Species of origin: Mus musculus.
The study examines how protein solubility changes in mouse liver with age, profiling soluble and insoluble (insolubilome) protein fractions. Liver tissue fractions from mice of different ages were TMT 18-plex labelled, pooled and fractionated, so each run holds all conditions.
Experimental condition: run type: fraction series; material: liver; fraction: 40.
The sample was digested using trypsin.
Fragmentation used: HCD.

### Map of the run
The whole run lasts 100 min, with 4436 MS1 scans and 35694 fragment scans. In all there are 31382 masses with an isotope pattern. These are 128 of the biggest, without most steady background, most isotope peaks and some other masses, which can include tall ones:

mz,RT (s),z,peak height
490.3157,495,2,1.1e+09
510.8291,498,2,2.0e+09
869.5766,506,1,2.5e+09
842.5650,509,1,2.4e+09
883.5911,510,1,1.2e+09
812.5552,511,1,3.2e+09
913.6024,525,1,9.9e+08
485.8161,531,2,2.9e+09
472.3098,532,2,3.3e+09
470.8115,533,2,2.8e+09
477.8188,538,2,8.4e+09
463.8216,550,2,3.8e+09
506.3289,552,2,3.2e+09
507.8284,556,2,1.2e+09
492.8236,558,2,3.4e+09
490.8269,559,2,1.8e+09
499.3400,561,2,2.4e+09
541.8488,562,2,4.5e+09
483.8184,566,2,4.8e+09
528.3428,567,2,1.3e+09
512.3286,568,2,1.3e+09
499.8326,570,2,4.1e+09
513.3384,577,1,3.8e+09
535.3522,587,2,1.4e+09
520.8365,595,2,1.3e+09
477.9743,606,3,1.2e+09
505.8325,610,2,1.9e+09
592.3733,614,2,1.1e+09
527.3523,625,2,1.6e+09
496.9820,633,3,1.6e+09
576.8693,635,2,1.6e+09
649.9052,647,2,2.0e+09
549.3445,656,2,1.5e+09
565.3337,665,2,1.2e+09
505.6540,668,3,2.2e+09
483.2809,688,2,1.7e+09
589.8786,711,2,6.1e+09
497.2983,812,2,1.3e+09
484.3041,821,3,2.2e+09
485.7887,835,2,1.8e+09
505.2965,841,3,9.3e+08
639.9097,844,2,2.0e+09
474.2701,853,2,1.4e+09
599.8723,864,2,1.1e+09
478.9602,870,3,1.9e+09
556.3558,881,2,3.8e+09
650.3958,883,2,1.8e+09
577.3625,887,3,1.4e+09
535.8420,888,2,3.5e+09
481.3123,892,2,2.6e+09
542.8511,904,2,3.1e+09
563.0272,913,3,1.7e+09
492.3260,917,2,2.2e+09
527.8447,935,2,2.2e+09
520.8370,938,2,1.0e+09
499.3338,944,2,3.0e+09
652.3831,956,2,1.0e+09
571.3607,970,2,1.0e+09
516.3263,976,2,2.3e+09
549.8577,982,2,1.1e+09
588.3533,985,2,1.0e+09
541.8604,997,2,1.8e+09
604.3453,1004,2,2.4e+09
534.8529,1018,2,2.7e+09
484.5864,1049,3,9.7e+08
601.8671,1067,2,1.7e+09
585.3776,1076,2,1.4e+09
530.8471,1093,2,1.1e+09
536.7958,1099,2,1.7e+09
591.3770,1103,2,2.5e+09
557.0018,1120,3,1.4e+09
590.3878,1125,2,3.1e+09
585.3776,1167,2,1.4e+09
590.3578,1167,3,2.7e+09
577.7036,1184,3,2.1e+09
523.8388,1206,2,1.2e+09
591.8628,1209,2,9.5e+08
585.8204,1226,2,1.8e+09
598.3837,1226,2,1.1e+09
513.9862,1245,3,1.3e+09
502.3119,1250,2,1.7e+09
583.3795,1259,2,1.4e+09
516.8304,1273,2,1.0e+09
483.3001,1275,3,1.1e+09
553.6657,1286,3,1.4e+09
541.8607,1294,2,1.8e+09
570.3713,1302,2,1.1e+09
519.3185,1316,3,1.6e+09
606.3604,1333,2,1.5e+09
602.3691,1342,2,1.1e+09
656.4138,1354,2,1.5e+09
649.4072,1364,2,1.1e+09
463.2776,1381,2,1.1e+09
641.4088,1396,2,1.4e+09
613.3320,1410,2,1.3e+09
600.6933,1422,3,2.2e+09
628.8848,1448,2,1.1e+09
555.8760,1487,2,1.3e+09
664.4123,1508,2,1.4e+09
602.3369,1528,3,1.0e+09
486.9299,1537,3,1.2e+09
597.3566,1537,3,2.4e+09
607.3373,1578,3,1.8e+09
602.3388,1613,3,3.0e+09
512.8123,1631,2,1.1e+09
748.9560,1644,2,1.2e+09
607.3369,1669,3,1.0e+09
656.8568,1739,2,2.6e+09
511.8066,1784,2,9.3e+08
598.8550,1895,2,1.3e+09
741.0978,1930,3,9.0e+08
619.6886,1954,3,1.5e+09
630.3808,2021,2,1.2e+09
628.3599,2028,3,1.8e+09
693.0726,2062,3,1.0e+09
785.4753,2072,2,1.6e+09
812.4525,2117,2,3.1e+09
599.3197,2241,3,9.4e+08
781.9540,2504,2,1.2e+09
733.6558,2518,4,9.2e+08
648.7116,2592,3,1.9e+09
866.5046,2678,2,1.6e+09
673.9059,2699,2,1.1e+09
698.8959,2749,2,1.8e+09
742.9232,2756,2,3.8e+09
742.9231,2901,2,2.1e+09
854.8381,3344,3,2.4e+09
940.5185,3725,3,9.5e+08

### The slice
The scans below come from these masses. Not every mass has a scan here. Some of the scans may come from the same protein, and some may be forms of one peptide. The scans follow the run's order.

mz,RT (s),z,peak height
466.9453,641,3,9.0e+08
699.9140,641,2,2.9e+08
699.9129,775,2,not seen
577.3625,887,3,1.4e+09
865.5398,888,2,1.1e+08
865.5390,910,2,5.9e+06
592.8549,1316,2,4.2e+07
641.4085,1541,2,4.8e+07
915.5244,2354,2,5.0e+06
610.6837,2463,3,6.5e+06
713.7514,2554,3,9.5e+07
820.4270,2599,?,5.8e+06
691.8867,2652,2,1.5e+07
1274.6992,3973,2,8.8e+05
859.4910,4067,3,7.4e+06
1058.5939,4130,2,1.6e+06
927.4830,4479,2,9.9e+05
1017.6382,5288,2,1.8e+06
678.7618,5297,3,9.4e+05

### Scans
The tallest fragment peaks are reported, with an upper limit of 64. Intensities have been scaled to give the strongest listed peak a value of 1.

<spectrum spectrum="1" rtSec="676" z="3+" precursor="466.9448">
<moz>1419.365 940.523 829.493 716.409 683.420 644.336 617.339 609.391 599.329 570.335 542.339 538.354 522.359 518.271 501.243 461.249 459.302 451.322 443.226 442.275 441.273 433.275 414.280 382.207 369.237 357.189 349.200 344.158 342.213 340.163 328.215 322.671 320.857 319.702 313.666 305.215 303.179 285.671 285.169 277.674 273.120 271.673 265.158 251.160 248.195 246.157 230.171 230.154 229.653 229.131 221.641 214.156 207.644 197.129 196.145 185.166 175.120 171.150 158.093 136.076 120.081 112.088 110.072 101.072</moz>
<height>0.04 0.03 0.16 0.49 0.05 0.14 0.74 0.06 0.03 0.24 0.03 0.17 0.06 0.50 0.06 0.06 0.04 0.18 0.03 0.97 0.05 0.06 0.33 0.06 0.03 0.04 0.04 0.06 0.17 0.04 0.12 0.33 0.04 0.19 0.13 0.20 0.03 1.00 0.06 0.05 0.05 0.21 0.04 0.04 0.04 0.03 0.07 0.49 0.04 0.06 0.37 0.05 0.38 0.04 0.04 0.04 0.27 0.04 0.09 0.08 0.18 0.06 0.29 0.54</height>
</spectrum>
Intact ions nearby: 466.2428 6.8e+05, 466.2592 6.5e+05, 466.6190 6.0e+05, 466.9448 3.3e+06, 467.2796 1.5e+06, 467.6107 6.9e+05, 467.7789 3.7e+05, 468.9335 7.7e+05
Explained peaks:
101.072,imm(Q)
110.072,imm(H)
112.088,imm(R-NH3)
158.093,y(1)-NH3
175.120,y(1)
221.641,b(1)(2+)
229.131,y(2)-NH3
246.157,y(2)
273.120,int. GSQ
285.671,b(2)(2+)
305.215,cleaved tag
342.213,b(3)(2+)
344.158,int. GSQA
357.189,y(3)-NH3
414.280,a(1)
442.275,b(1)
461.249,y(4)
501.243,y(5)-NH3
518.271,y(5)
542.339,a(2)
570.335,b(2)
599.329,y(6)-H2O
617.339,y(6)
683.420,b(3)
716.409,y(7)
829.493,y(8)
940.523,y(9)-NH3
Best candidate: (+304.21)-HQLVVGSQAR
Probability: 0.99
Source protein: Urocanate hydratase (Uroc1, Q8VC12)

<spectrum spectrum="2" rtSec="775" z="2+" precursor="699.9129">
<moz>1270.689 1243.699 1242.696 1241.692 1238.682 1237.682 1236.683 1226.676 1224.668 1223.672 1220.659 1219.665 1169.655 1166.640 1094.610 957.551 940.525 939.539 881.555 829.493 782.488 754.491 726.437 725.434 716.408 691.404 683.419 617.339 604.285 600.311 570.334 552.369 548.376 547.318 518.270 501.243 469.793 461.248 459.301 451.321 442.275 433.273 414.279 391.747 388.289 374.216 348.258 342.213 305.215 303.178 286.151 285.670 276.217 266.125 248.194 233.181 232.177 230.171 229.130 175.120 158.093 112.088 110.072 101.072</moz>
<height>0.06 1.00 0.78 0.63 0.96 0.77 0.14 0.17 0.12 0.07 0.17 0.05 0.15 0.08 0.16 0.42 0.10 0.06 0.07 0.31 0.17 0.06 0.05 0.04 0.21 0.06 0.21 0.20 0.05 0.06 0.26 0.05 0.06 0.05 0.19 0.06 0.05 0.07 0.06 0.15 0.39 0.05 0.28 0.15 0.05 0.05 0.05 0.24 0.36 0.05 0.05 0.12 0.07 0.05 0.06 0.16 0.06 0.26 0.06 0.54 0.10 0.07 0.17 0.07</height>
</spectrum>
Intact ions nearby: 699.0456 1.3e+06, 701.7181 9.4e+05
Same neutral mass as scan 1, in a different charge state, but 2 min later. Shared peaks include that scan's b(2), b(3), y(1), y(4), y(5), y(6), y(7) and y(8).
Explained peaks:
101.072,imm(Q)
110.072,imm(H)
112.088,imm(R-NH3)
158.093,y(1)-NH3
175.120,y(1)
229.130,y(2)-NH3
305.215,cleaved tag
374.216,y(3)
414.279,a(1)
442.275,b(1)
461.248,y(4)
469.793,b(6)(2+)
501.243,y(5)-NH3
518.270,y(5)
570.334,b(2)
600.311,y(6)-NH3
617.339,y(6)
683.419,b(3)
691.404,precursor-NH3(2+)
716.408,y(7)
754.491,a(4)
782.488,b(4)
829.493,y(8)
881.555,b(5)
939.539,y(9)-H2O
940.525,y(9)-NH3
957.551,y(9)
Best candidate: (+304.21)-HQLVVGSQAR
Probability: 0.98
Source protein: Urocanate hydratase (Uroc1, Q8VC12)

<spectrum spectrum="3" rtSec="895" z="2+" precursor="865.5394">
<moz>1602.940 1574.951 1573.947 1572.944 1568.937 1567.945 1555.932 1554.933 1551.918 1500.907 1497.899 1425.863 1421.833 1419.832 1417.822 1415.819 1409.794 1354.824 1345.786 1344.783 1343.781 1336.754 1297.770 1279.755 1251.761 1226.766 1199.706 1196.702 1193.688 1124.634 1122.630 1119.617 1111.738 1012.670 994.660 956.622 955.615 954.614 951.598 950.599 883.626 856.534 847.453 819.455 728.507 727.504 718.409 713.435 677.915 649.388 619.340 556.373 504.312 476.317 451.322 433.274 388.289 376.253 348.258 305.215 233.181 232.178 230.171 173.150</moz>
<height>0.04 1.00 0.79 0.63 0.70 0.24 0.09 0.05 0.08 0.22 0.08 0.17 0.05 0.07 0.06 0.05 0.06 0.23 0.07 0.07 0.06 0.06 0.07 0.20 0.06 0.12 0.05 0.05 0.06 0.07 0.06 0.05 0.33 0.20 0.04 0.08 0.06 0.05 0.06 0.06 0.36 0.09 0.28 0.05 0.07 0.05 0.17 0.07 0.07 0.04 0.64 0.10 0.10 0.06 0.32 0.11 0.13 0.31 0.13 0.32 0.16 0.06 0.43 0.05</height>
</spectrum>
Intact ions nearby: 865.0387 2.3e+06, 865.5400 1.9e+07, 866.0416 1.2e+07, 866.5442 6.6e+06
Explained peaks:
305.215,cleaved tag
348.258,a(1)
376.253,b(1)
433.274,b(2)
451.322,y(1)
476.317,a(3)
504.312,b(3)
556.373,y(4)(2+)
619.340,b(4)
677.915,y(7)(2+)
718.409,b(5)
819.455,a(6)
847.453,b(6)
856.534,precursor-H2O(2+)
883.626,y(2)
994.660,y(3)-H2O
1012.670,y(3)
1111.738,y(4)
1226.766,y(5)
1251.761,a(7)
1279.755,b(7)
1354.824,y(7)
Best candidate: (+304.21)-AGADVEK(+304.21)K(+304.21)
Probability: 0.99
Source protein: Urocanate hydratase (Uroc1, Q8VC12)

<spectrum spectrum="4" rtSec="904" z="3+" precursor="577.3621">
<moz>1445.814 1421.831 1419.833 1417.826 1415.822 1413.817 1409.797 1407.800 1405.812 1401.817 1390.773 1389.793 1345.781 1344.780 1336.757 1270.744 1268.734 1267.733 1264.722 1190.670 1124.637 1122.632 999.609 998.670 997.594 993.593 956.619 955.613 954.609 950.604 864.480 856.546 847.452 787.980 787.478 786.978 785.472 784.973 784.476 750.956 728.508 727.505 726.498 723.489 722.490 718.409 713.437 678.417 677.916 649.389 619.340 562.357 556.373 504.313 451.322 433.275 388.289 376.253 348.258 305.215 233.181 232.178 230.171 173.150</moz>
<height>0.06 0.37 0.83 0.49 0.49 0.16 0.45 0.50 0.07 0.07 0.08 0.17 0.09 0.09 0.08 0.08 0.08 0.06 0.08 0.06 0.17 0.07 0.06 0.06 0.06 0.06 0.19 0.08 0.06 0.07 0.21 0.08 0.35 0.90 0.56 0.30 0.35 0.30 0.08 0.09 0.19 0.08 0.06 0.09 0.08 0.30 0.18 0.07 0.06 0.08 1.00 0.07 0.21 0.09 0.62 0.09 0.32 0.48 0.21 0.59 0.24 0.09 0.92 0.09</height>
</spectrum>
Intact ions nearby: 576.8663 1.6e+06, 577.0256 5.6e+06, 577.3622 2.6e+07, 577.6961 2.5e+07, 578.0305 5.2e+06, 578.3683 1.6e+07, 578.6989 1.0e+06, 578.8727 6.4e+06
The same neutral mass as scan 3, in a different charge state and at about the same time. Recurring here: scan 3's b(2), b(3), b(4), b(5), b(6), y(1), y(4)(2+) and y(7)(2+).
Explained peaks:
305.215,cleaved tag
348.258,a(1)
376.253,b(1)
433.275,b(2)
451.322,y(1)
504.313,b(3)
556.373,y(4)(2+)
619.340,b(4)
677.916,y(7)(2+)
678.417,y(7)(2+) 13C
718.409,b(5)
847.452,b(6)
Best candidate: (+304.21)-AGADVEK(+304.21)K(+304.21)
Probability: 0.99
Source protein: Urocanate hydratase (Uroc1, Q8VC12)

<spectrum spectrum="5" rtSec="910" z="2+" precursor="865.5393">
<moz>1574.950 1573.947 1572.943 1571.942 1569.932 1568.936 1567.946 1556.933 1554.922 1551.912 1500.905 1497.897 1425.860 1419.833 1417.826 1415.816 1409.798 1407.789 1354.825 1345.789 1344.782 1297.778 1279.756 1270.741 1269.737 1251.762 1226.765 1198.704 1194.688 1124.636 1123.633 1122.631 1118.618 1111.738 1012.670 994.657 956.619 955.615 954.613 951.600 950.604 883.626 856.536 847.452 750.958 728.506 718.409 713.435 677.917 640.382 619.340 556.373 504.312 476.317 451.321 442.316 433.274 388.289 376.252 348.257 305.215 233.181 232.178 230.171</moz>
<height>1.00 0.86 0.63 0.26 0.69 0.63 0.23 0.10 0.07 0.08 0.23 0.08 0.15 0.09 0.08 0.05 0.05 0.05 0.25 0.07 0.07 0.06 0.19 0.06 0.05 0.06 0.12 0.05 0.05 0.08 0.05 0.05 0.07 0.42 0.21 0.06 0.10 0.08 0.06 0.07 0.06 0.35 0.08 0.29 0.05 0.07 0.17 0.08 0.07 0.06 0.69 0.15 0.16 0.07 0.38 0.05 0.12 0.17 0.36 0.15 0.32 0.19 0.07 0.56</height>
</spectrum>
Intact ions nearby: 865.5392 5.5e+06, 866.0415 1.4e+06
The same precursor as scan 3 and at about the same time. The peaks in common include that scan's y(1), y(2), y(3), y(4), y(4)(2+), y(5), y(7) and y(7)(2+).
Explained peaks:
305.215,cleaved tag
348.257,a(1)
376.252,b(1)
433.274,b(2)
451.321,y(1)
476.317,a(3)
504.312,b(3)
556.373,y(4)(2+)
619.340,b(4)
640.382,b(7)(2+)
677.917,y(7)(2+)
718.409,b(5)
847.452,b(6)
856.536,precursor-H2O(2+)
883.626,y(2)
994.657,y(3)-H2O
1012.670,y(3)
1111.738,y(4)
1226.765,y(5)
1251.762,a(7)
1279.756,b(7)
1354.825,y(7)
Best candidate: (+304.21)-AGADVEK(+304.21)K(+304.21)
Probability: 0.99
Source protein: Urocanate hydratase (Uroc1, Q8VC12)

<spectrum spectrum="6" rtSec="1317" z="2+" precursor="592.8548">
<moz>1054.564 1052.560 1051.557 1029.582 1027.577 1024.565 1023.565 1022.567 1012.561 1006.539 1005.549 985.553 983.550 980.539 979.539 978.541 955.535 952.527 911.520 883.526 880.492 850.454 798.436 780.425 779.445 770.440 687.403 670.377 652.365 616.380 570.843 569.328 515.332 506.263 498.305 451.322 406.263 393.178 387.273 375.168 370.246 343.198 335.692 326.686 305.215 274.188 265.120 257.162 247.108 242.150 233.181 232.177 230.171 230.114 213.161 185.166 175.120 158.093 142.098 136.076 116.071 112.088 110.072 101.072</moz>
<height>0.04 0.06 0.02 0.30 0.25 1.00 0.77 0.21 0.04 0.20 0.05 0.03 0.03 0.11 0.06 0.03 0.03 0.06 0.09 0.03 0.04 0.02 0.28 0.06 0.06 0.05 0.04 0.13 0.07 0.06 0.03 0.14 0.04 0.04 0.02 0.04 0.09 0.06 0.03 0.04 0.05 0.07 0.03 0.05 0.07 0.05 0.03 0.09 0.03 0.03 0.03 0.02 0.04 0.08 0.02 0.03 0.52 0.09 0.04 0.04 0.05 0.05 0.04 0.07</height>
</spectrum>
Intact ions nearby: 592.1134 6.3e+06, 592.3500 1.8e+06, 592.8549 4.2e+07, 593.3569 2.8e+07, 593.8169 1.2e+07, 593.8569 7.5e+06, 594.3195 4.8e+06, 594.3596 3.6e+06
Explained peaks:
101.072,imm(Q)
112.088,imm(R-NH3)
136.076,imm(Y)
158.093,y(1)-NH3
175.120,y(1)
257.162,y(2)-NH3
274.188,y(2)
305.215,cleaved tag
343.198,int. TQL
370.246,y(3)-NH3
375.168,int. YTQ-H2O
387.273,y(3)
393.178,int. YTQ
406.263,b(1)
498.305,y(4)-NH3
506.263,int. YTQL
515.332,y(4)
569.328,b(2)
616.380,y(5)
652.365,b(3)-H2O
670.377,b(3)
770.440,a(4)
779.445,y(6)
780.425,b(4)-H2O
798.436,b(4)
883.526,a(5)
911.520,b(5)
Best candidate: (+304.21)-TYTQLVR
Probability: 0.99
Source protein: U5 small nuclear ribonucleoprotein 200 kDa helicase (Snrnp200, Q6P4T2)

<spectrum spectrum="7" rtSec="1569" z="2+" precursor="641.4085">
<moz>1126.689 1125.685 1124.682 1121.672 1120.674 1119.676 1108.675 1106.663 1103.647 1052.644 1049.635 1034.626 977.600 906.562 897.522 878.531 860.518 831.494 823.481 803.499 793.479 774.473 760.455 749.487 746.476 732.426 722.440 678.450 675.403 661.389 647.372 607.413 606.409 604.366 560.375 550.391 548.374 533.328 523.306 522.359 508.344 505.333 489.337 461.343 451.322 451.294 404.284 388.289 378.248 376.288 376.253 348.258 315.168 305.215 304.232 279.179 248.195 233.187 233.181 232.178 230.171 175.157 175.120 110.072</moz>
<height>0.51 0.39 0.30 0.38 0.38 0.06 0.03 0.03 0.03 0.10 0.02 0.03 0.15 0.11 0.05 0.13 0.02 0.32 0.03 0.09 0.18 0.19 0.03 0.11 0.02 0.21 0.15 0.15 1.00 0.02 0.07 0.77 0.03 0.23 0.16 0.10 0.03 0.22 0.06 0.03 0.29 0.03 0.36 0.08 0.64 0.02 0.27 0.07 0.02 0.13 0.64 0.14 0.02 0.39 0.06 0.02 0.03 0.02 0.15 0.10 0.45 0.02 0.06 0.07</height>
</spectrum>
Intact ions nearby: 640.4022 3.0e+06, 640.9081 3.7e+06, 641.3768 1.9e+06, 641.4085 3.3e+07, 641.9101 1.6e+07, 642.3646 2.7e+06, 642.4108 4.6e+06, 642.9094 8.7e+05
Explained peaks:
305.215,cleaved tag
348.258,a(1)
376.253,b(1)
451.322,y(1)
461.343,a(2)
489.337,b(2)
550.391,y(2)
560.375,b(3)
607.413,y(3)
675.403,b(4)
722.440,y(4)
732.426,b(5)
793.479,y(5)
803.499,a(6)
831.494,b(6)
906.562,y(6)
Best candidate: (+304.21)-AIADGVK(+304.21)
Probability: 0.98
Source protein: Urocanate hydratase (Uroc1, Q8VC12)

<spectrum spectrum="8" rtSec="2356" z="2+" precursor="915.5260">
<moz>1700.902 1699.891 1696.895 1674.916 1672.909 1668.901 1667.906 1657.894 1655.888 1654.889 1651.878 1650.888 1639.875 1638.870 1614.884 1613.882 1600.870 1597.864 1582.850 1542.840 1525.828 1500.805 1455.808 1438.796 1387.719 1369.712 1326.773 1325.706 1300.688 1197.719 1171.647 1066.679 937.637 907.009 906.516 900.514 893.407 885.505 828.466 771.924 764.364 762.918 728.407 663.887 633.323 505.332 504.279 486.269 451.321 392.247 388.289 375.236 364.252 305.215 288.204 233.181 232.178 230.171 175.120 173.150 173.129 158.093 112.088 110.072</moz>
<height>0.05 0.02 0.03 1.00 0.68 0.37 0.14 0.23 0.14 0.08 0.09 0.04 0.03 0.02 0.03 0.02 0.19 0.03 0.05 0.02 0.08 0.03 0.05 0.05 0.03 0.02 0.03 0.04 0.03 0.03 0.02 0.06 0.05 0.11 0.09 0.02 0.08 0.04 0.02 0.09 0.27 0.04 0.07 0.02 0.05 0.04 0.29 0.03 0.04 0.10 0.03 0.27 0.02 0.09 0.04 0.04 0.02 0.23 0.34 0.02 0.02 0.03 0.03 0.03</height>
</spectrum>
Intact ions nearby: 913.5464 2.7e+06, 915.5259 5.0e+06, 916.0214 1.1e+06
Explained peaks:
112.088,imm(R-NH3)
158.093,y(1)-NH3
175.120,y(1)
288.204,y(2)
305.215,cleaved tag
364.252,a(1)
375.236,y(3)
392.247,b(1)
486.269,y(4)-H2O
504.279,y(4)
505.332,b(2)
633.323,y(5)
663.887,b(6)(2+)
728.407,b(7)(2+)
762.918,b(8)-H2O(2+)
764.364,y(6)
771.924,b(8)(2+)
828.466,b(9)(2+)
893.407,y(7)
906.516,precursor-H2O(2+)
907.009,precursor-NH3(2+)
937.637,b(3)
1066.679,b(4)
1197.719,b(5)
1325.706,y(8)
1326.773,b(6)
1438.796,y(9)
1455.808,b(7)
1542.840,b(8)
Best candidate: (+304.21)-SLK(+304.21)EMEESIR
Probability: 0.99
Source protein: Glucosidase 2 subunit beta (Prkcsh, O08795)

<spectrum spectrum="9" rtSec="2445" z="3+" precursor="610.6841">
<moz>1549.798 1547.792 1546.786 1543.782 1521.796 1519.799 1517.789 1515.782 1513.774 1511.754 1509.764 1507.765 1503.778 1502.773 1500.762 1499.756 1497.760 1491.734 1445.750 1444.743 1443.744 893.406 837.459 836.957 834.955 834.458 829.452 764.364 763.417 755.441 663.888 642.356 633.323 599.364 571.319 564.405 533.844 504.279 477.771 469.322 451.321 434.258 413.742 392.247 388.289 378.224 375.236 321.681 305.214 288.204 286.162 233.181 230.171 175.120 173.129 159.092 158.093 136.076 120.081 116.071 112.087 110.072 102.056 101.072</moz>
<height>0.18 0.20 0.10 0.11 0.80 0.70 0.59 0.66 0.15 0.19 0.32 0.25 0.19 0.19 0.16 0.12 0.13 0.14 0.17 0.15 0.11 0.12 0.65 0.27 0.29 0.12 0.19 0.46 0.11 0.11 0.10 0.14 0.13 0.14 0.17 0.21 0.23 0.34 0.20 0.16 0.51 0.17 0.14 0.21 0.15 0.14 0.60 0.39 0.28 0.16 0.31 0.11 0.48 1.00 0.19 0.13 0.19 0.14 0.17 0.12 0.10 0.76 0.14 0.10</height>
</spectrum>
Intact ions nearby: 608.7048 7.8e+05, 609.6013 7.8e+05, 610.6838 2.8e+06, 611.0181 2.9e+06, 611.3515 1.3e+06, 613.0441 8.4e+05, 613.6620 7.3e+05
The same neutral mass as scan 8, in a different charge state. Recurring here: scan 8's b(6)(2+), y(1), y(2), y(3), y(4), y(5), y(6) and y(7).
Explained peaks:
102.056,imm(E)
112.087,imm(R-NH3)
158.093,y(1)-NH3
175.120,y(1)
288.204,y(2)
305.214,cleaved tag
375.236,y(3)
392.247,b(1)
469.322,b(3)(2+)
504.279,y(4)
533.844,b(4)(2+)
599.364,b(5)(2+)
633.323,y(5)
663.888,b(6)(2+)
764.364,y(6)
893.406,y(7)
Best candidate: (+304.21)-SLK(+304.21)EMEESIR
Probability: 0.99
Source protein: Glucosidase 2 subunit beta (Prkcsh, O08795)

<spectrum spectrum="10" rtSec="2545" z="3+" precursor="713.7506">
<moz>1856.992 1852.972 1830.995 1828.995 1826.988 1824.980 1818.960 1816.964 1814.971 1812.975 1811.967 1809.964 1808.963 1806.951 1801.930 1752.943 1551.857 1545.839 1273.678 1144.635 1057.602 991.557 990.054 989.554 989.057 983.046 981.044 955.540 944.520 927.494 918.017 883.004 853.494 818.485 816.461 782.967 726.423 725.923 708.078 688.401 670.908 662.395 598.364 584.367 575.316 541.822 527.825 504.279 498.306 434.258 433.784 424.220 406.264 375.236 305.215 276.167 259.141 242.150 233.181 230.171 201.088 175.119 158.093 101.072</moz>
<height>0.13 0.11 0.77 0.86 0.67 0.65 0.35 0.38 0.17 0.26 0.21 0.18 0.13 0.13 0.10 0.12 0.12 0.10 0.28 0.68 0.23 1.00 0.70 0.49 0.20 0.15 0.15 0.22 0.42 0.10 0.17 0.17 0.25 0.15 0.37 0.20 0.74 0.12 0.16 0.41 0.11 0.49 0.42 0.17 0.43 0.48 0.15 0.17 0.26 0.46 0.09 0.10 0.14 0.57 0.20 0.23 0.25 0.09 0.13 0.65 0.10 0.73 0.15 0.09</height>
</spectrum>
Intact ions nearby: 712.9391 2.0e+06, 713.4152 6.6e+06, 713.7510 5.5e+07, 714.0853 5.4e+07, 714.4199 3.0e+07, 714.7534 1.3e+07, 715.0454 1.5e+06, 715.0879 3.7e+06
Explained peaks:
101.072,imm(Q)
158.093,y(1)-NH3
175.119,y(1)
201.088,int. AE
242.150,int. LQ
259.141,y(2)-NH3
276.167,y(2)
305.215,cleaved tag
375.236,y(3)
406.264,a(1)
433.784,b(2)(2+)
434.258,b(1)
498.306,b(3)(2+)
504.279,y(4)
541.822,b(4)(2+)
575.316,y(5)
598.364,b(5)(2+)
662.395,b(6)(2+)
688.401,y(6)
708.078,precursor-NH3(3+)
726.423,b(7)(2+)
782.967,b(8)(2+)
816.461,y(7)
818.485,b(9)(2+)
853.494,y(12)(2+)
883.004,b(10)(2+)
927.494,y(8)-NH3
944.520,y(8)
1057.602,y(9)
1144.635,y(10)
1273.678,y(11)
Best candidate: (+304.21)-EK(+304.21)ESLQQLAEVTR
Probability: 0.99
Source protein: Glucosidase 2 subunit beta (Prkcsh, O08795)

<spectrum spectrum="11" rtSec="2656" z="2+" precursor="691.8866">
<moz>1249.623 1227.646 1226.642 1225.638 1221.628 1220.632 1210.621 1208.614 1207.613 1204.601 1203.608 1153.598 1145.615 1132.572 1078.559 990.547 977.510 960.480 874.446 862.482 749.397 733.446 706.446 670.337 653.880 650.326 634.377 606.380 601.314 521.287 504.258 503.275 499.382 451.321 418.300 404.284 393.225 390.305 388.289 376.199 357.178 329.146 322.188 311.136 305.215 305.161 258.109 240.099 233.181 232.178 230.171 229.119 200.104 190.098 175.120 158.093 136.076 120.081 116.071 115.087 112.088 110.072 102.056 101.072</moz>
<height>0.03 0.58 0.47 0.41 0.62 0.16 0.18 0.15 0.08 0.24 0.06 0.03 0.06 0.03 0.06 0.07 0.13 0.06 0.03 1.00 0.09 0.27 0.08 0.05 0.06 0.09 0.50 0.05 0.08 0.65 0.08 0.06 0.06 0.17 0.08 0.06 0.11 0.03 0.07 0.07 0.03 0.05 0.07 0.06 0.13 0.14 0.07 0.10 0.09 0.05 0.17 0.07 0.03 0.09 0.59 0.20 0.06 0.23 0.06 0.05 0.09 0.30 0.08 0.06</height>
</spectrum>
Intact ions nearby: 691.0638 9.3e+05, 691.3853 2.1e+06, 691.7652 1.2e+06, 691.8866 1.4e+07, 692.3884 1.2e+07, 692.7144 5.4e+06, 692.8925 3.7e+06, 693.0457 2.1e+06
Explained peaks:
101.072,imm(Q)
102.056,imm(E)
112.088,imm(R-NH3)
120.081,imm(F)
158.093,y(1)-NH3
175.120,y(1)
200.104,int. QA
229.119,int. DL
240.099,int. EQ-H2O
258.109,int. EQ
305.161,y(2)-NH3
305.215,cleaved tag
311.136,int. EQA-H2O
322.188,y(2)
329.146,int. EQA
357.178,int. VEQ
376.199,y(3)-NH3
393.225,y(3)
503.275,b(2)-H2O
504.258,y(4)-NH3
521.287,b(2)
606.380,a(3)
634.377,b(3)
650.326,y(5)
733.446,b(4)
749.397,y(6)
862.482,b(5)
960.480,y(8)-NH3
977.510,y(8)
990.547,b(6)
Best candidate: (+304.21)-TDLVEQAFR
Probability: 0.99
Source protein: Protein-L-isoaspartate O-methyltransferase domain-containing protein 2 (Pcmtd2, Q8BHD8)

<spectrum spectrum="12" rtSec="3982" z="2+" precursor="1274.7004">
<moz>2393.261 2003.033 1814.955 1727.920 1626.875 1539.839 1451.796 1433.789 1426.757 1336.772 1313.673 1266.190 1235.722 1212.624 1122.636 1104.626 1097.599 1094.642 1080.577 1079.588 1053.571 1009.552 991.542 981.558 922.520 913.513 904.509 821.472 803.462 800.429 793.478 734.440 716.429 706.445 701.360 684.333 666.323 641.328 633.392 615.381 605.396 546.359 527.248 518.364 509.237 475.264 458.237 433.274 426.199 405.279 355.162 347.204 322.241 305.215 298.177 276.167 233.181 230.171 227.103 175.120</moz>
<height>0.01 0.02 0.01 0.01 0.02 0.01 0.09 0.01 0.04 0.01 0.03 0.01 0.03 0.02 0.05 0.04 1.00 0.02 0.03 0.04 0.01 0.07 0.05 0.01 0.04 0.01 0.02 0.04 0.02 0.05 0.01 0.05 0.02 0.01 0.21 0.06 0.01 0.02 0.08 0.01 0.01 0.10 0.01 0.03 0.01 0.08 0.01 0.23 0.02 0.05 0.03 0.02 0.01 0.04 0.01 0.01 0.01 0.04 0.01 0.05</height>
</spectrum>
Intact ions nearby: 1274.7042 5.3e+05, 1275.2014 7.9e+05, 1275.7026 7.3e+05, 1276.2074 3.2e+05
Explained peaks:
175.120,y(1)
227.103,int. PE
276.167,y(2)
298.177,int. PSL
305.215,cleaved tag
347.204,y(3)
355.162,int. PEQ
405.279,a(1)
426.199,int. PEQA
433.274,b(1)
458.237,y(4)-NH3
475.264,y(4)
518.364,a(2)
527.248,int. PEQAT
546.359,b(2)
605.396,a(3)
615.381,b(3)-H2O
633.392,b(3)
684.333,y(6)-NH3
701.360,y(6)
706.445,a(4)
716.429,b(4)-H2O
734.440,b(4)
793.478,a(5)
800.429,y(7)
803.462,b(5)-H2O
821.472,b(5)
904.509,b(6)-H2O
913.513,y(8)
922.520,b(6)
981.558,a(7)
991.542,b(7)-H2O
1009.552,b(7)
1079.588,y(10)-H2O
1080.577,y(10)-NH3
1094.642,a(8)
1097.599,y(10)
1104.626,b(8)-H2O
1122.636,b(8)
1212.624,y(11)
1235.722,b(9)
1266.190,precursor-NH3(2+)
1313.673,y(12)
1336.772,b(10)
1426.757,y(13)
1433.789,b(11)-H2O
1451.796,b(11)
1539.839,y(14)
1626.875,y(15)
1727.920,y(16)
1814.955,y(17)
2003.033,y(19)
Best candidate: (+304.21)-QLSTSTSILTDPSLVPEQATR
Probability: 0.99
Source protein: Carbohydrate-responsive element-binding protein (Mlxipl, Q99MZ3)

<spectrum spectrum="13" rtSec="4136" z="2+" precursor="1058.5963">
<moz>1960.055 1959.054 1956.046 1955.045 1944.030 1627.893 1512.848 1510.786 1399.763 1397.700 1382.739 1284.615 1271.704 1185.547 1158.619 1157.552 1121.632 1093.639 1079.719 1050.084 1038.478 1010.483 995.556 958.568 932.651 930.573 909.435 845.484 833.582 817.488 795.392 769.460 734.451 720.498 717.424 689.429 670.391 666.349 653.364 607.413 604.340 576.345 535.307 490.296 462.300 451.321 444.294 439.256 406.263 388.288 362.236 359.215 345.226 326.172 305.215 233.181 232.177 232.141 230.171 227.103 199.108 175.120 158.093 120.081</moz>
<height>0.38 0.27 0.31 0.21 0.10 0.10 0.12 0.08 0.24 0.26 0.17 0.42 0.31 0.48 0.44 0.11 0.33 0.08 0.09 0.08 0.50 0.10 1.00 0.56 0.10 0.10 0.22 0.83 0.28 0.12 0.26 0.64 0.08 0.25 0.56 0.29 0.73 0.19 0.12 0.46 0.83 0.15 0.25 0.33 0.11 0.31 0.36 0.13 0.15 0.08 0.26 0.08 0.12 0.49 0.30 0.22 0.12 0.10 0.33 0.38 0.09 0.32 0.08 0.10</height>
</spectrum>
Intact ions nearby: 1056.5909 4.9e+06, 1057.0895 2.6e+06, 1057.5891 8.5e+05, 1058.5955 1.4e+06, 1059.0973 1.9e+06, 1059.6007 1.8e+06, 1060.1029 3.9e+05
Explained peaks:
158.093,y(1)-NH3
175.120,y(1)
199.108,int. PE-CO
227.103,int. PE
232.141,y(2)
305.215,cleaved tag
326.172,int. PEV
345.226,y(3)
362.236,b(1)
439.256,int. PEVL
444.294,y(4)
462.300,a(2)
490.296,b(2)
576.345,a(3)
604.340,b(3)
653.364,y(6)-NH3
670.391,y(6)
689.429,a(4)
717.424,b(4)
769.460,y(7)
817.488,a(5)
845.484,b(5)
930.573,a(6)
958.568,b(6)
995.556,y(9)
1050.084,precursor-NH3(2+)
1093.639,a(7)
1121.632,b(7)
1158.619,y(10)
1271.704,y(11)
1382.739,y(12)-NH3
1399.763,y(12)
1512.848,y(13)
Best candidate: (+304.21)-GQNIQLYPEVPEVLGR
Probability: 0.99
Source protein: Magnesium-dependent phosphatase 1 (Mdp1, Q9D967)

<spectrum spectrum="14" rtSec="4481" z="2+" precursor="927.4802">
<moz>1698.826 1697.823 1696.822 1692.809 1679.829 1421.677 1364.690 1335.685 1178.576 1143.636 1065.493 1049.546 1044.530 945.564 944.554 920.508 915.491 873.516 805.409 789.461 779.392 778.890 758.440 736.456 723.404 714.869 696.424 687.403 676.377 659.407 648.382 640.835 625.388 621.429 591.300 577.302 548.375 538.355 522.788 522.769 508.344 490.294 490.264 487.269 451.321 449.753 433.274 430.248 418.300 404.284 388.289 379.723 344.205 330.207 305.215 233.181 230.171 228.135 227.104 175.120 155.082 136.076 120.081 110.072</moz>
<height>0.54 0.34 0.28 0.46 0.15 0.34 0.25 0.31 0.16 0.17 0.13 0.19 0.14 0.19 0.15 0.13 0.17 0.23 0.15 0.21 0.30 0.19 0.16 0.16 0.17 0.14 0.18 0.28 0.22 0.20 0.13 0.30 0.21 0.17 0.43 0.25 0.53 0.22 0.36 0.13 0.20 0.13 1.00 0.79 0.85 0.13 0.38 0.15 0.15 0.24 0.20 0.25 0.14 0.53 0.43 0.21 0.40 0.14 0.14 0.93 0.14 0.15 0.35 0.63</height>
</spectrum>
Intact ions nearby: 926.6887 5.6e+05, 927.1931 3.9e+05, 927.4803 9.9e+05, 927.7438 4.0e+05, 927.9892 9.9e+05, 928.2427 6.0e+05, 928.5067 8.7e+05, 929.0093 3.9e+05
Explained peaks:
175.120,y(1)
305.215,cleaved tag
433.274,b(1)
490.264,y(4)
490.294,b(2)
648.382,a(3)
676.377,b(3)
789.461,b(4)
805.409,y(7)
920.508,b(5)
1049.546,b(6)
1065.493,y(9)
1178.576,y(10)
1364.690,b(9)
1421.677,y(12)
1679.829,b(12)
Best candidate: (+304.21)-QGWLMEVTDSLDR
Probability: 0.99
Source protein: Urocanate hydratase (Uroc1, Q8VC12)

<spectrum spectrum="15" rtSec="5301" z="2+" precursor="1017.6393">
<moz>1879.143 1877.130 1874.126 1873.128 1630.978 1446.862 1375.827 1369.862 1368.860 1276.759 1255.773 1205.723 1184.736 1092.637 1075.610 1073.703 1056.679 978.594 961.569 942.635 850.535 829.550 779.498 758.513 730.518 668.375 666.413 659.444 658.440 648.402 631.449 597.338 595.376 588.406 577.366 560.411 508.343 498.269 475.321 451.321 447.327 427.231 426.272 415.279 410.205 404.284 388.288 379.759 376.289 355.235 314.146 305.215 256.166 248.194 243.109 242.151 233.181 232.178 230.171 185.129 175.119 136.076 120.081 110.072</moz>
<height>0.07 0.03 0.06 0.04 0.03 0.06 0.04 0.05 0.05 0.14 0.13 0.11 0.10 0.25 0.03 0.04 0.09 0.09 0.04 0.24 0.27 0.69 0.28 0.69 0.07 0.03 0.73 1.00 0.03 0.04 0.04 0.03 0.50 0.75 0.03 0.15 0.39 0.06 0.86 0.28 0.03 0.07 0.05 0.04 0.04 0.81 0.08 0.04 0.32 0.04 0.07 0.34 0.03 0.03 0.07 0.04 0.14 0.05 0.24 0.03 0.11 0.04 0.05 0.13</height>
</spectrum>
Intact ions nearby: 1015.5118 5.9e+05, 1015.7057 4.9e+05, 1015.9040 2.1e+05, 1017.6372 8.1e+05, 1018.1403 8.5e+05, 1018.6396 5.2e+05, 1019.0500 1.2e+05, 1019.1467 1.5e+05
Explained peaks:
185.129,int. AI
242.151,int. AVA
243.109,int. NQ
256.166,int. AIA
305.215,cleaved tag
314.146,int. NQA
355.235,int. AIAV
376.289,a(1)
404.284,b(1)
427.231,int. AINQ
447.327,a(2)
451.321,y(1)
475.321,b(2)
508.343,y(2)
560.411,a(3)
577.366,y(3)-H2O
588.406,b(3)
595.376,y(3)
631.449,a(4)
648.402,y(4)-H2O
659.444,b(4)
666.413,y(4)
730.518,a(5)
758.513,b(5)
779.498,y(5)
829.550,b(6)
850.535,y(6)
942.635,b(7)
961.569,y(7)-NH3
978.594,y(7)
1056.679,b(8)
1075.610,y(8)-NH3
1092.637,y(8)
1184.736,b(9)
1205.723,y(9)
1255.773,b(10)
1276.759,y(10)
1368.860,b(11)
1369.862,b(11) 13C
1375.827,y(11)
1446.862,y(12)
1630.978,y(14)
Best candidate: (+304.21)-VAIAVAINQAIASGK(+304.21)
Probability: 0.99
Source protein: Urocanate hydratase (Uroc1, Q8VC12)

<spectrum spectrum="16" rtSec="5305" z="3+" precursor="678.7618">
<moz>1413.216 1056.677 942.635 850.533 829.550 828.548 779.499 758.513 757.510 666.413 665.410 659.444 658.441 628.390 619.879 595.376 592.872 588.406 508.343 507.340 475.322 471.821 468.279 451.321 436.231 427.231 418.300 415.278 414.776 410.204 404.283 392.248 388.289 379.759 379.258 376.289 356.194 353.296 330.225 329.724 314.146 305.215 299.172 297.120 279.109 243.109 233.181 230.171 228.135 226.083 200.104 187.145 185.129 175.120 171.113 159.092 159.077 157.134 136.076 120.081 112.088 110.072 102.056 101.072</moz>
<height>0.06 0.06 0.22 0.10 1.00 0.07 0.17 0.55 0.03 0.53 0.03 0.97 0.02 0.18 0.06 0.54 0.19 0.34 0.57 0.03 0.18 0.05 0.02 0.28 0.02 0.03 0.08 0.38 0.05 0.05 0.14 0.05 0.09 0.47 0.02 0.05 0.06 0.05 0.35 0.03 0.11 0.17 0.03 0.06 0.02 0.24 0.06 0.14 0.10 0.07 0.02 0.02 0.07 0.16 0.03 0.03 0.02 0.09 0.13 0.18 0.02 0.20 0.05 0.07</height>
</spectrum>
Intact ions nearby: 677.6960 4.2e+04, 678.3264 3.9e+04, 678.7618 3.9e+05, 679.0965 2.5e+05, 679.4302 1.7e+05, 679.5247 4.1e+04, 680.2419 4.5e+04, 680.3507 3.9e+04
The same neutral mass as scan 15, at another charge and at about the same time. The peaks in common include that scan's b(7), b(8), y(1), y(2), y(3), y(4), y(5) and y(6).
Explained peaks:
101.072,imm(Q)
157.134,int. AI-CO
159.077,int. AS
171.113,int. AV
185.129,int. AI
200.104,int. QA
228.135,int. IN
243.109,int. NQ
299.172,int. AIN
305.215,cleaved tag
314.146,int. NQA
356.194,int. INQ
376.289,a(1)
404.283,b(1)
427.231,int. AINQ
451.321,y(1)
475.322,b(2)
508.343,y(2)
588.406,b(3)
595.376,y(3)
659.444,b(4)
666.413,y(4)
758.513,b(5)
779.499,y(5)
829.550,b(6)
850.533,y(6)
942.635,b(7)
1056.677,b(8)
Best candidate: (+304.21)-VAIAVAINQAIASGK(+304.21)
Probability: 0.99
Source protein: Urocanate hydratase (Uroc1, Q8VC12)

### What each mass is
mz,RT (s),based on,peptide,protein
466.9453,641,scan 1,(+304.21)-HQLVVGSQAR,Uroc1
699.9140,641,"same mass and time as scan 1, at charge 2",(+304.21)-HQLVVGSQAR,Uroc1
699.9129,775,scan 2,(+304.21)-HQLVVGSQAR,Uroc1
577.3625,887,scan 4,(+304.21)-AGADVEK(+304.21)K(+304.21),Uroc1
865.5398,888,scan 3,(+304.21)-AGADVEK(+304.21)K(+304.21),Uroc1
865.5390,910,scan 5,(+304.21)-AGADVEK(+304.21)K(+304.21),Uroc1
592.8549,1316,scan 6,(+304.21)-TYTQLVR,Snrnp200
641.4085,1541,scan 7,(+304.21)-AIADGVK(+304.21),Uroc1
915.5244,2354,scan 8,(+304.21)-SLK(+304.21)EMEESIR,Prkcsh
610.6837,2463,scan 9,(+304.21)-SLK(+304.21)EMEESIR,Prkcsh
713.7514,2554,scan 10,(+304.21)-EK(+304.21)ESLQQLAEVTR,Prkcsh
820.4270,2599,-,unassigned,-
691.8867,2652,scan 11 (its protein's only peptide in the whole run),(+304.21)-TDLVEQAFR,Pcmtd2 (rests on one peptide)
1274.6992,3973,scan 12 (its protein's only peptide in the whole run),(+304.21)-QLSTSTSILTDPSLVPEQATR,Mlxipl (rests on one peptide)
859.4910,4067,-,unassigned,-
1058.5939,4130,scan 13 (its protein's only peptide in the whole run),(+304.21)-GQNIQLYPEVPEVLGR,Mdp1 (rests on one peptide)
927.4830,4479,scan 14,(+304.21)-QGWLMEVTDSLDR,Uroc1
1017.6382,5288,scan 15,(+304.21)-VAIAVAINQAIASGK(+304.21),Uroc1
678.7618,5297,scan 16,(+304.21)-VAIAVAINQAIASGK(+304.21),Uroc1

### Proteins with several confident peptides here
- Scans 1, 2, 3, 4, 5, 7, 14, 15 and 16: 5 peptides of Urocanate hydratase (Uroc1, Q8VC12). These scans cover residues 283-295, 414-421, 475-481, 501-510 and 520-534 of its 676 residues.
- Scans 8, 9 and 10: 2 peptides of Glucosidase 2 subunit beta (Prkcsh, O08795). These scans cover residues 123-135 and 376-385 of its 521 residues.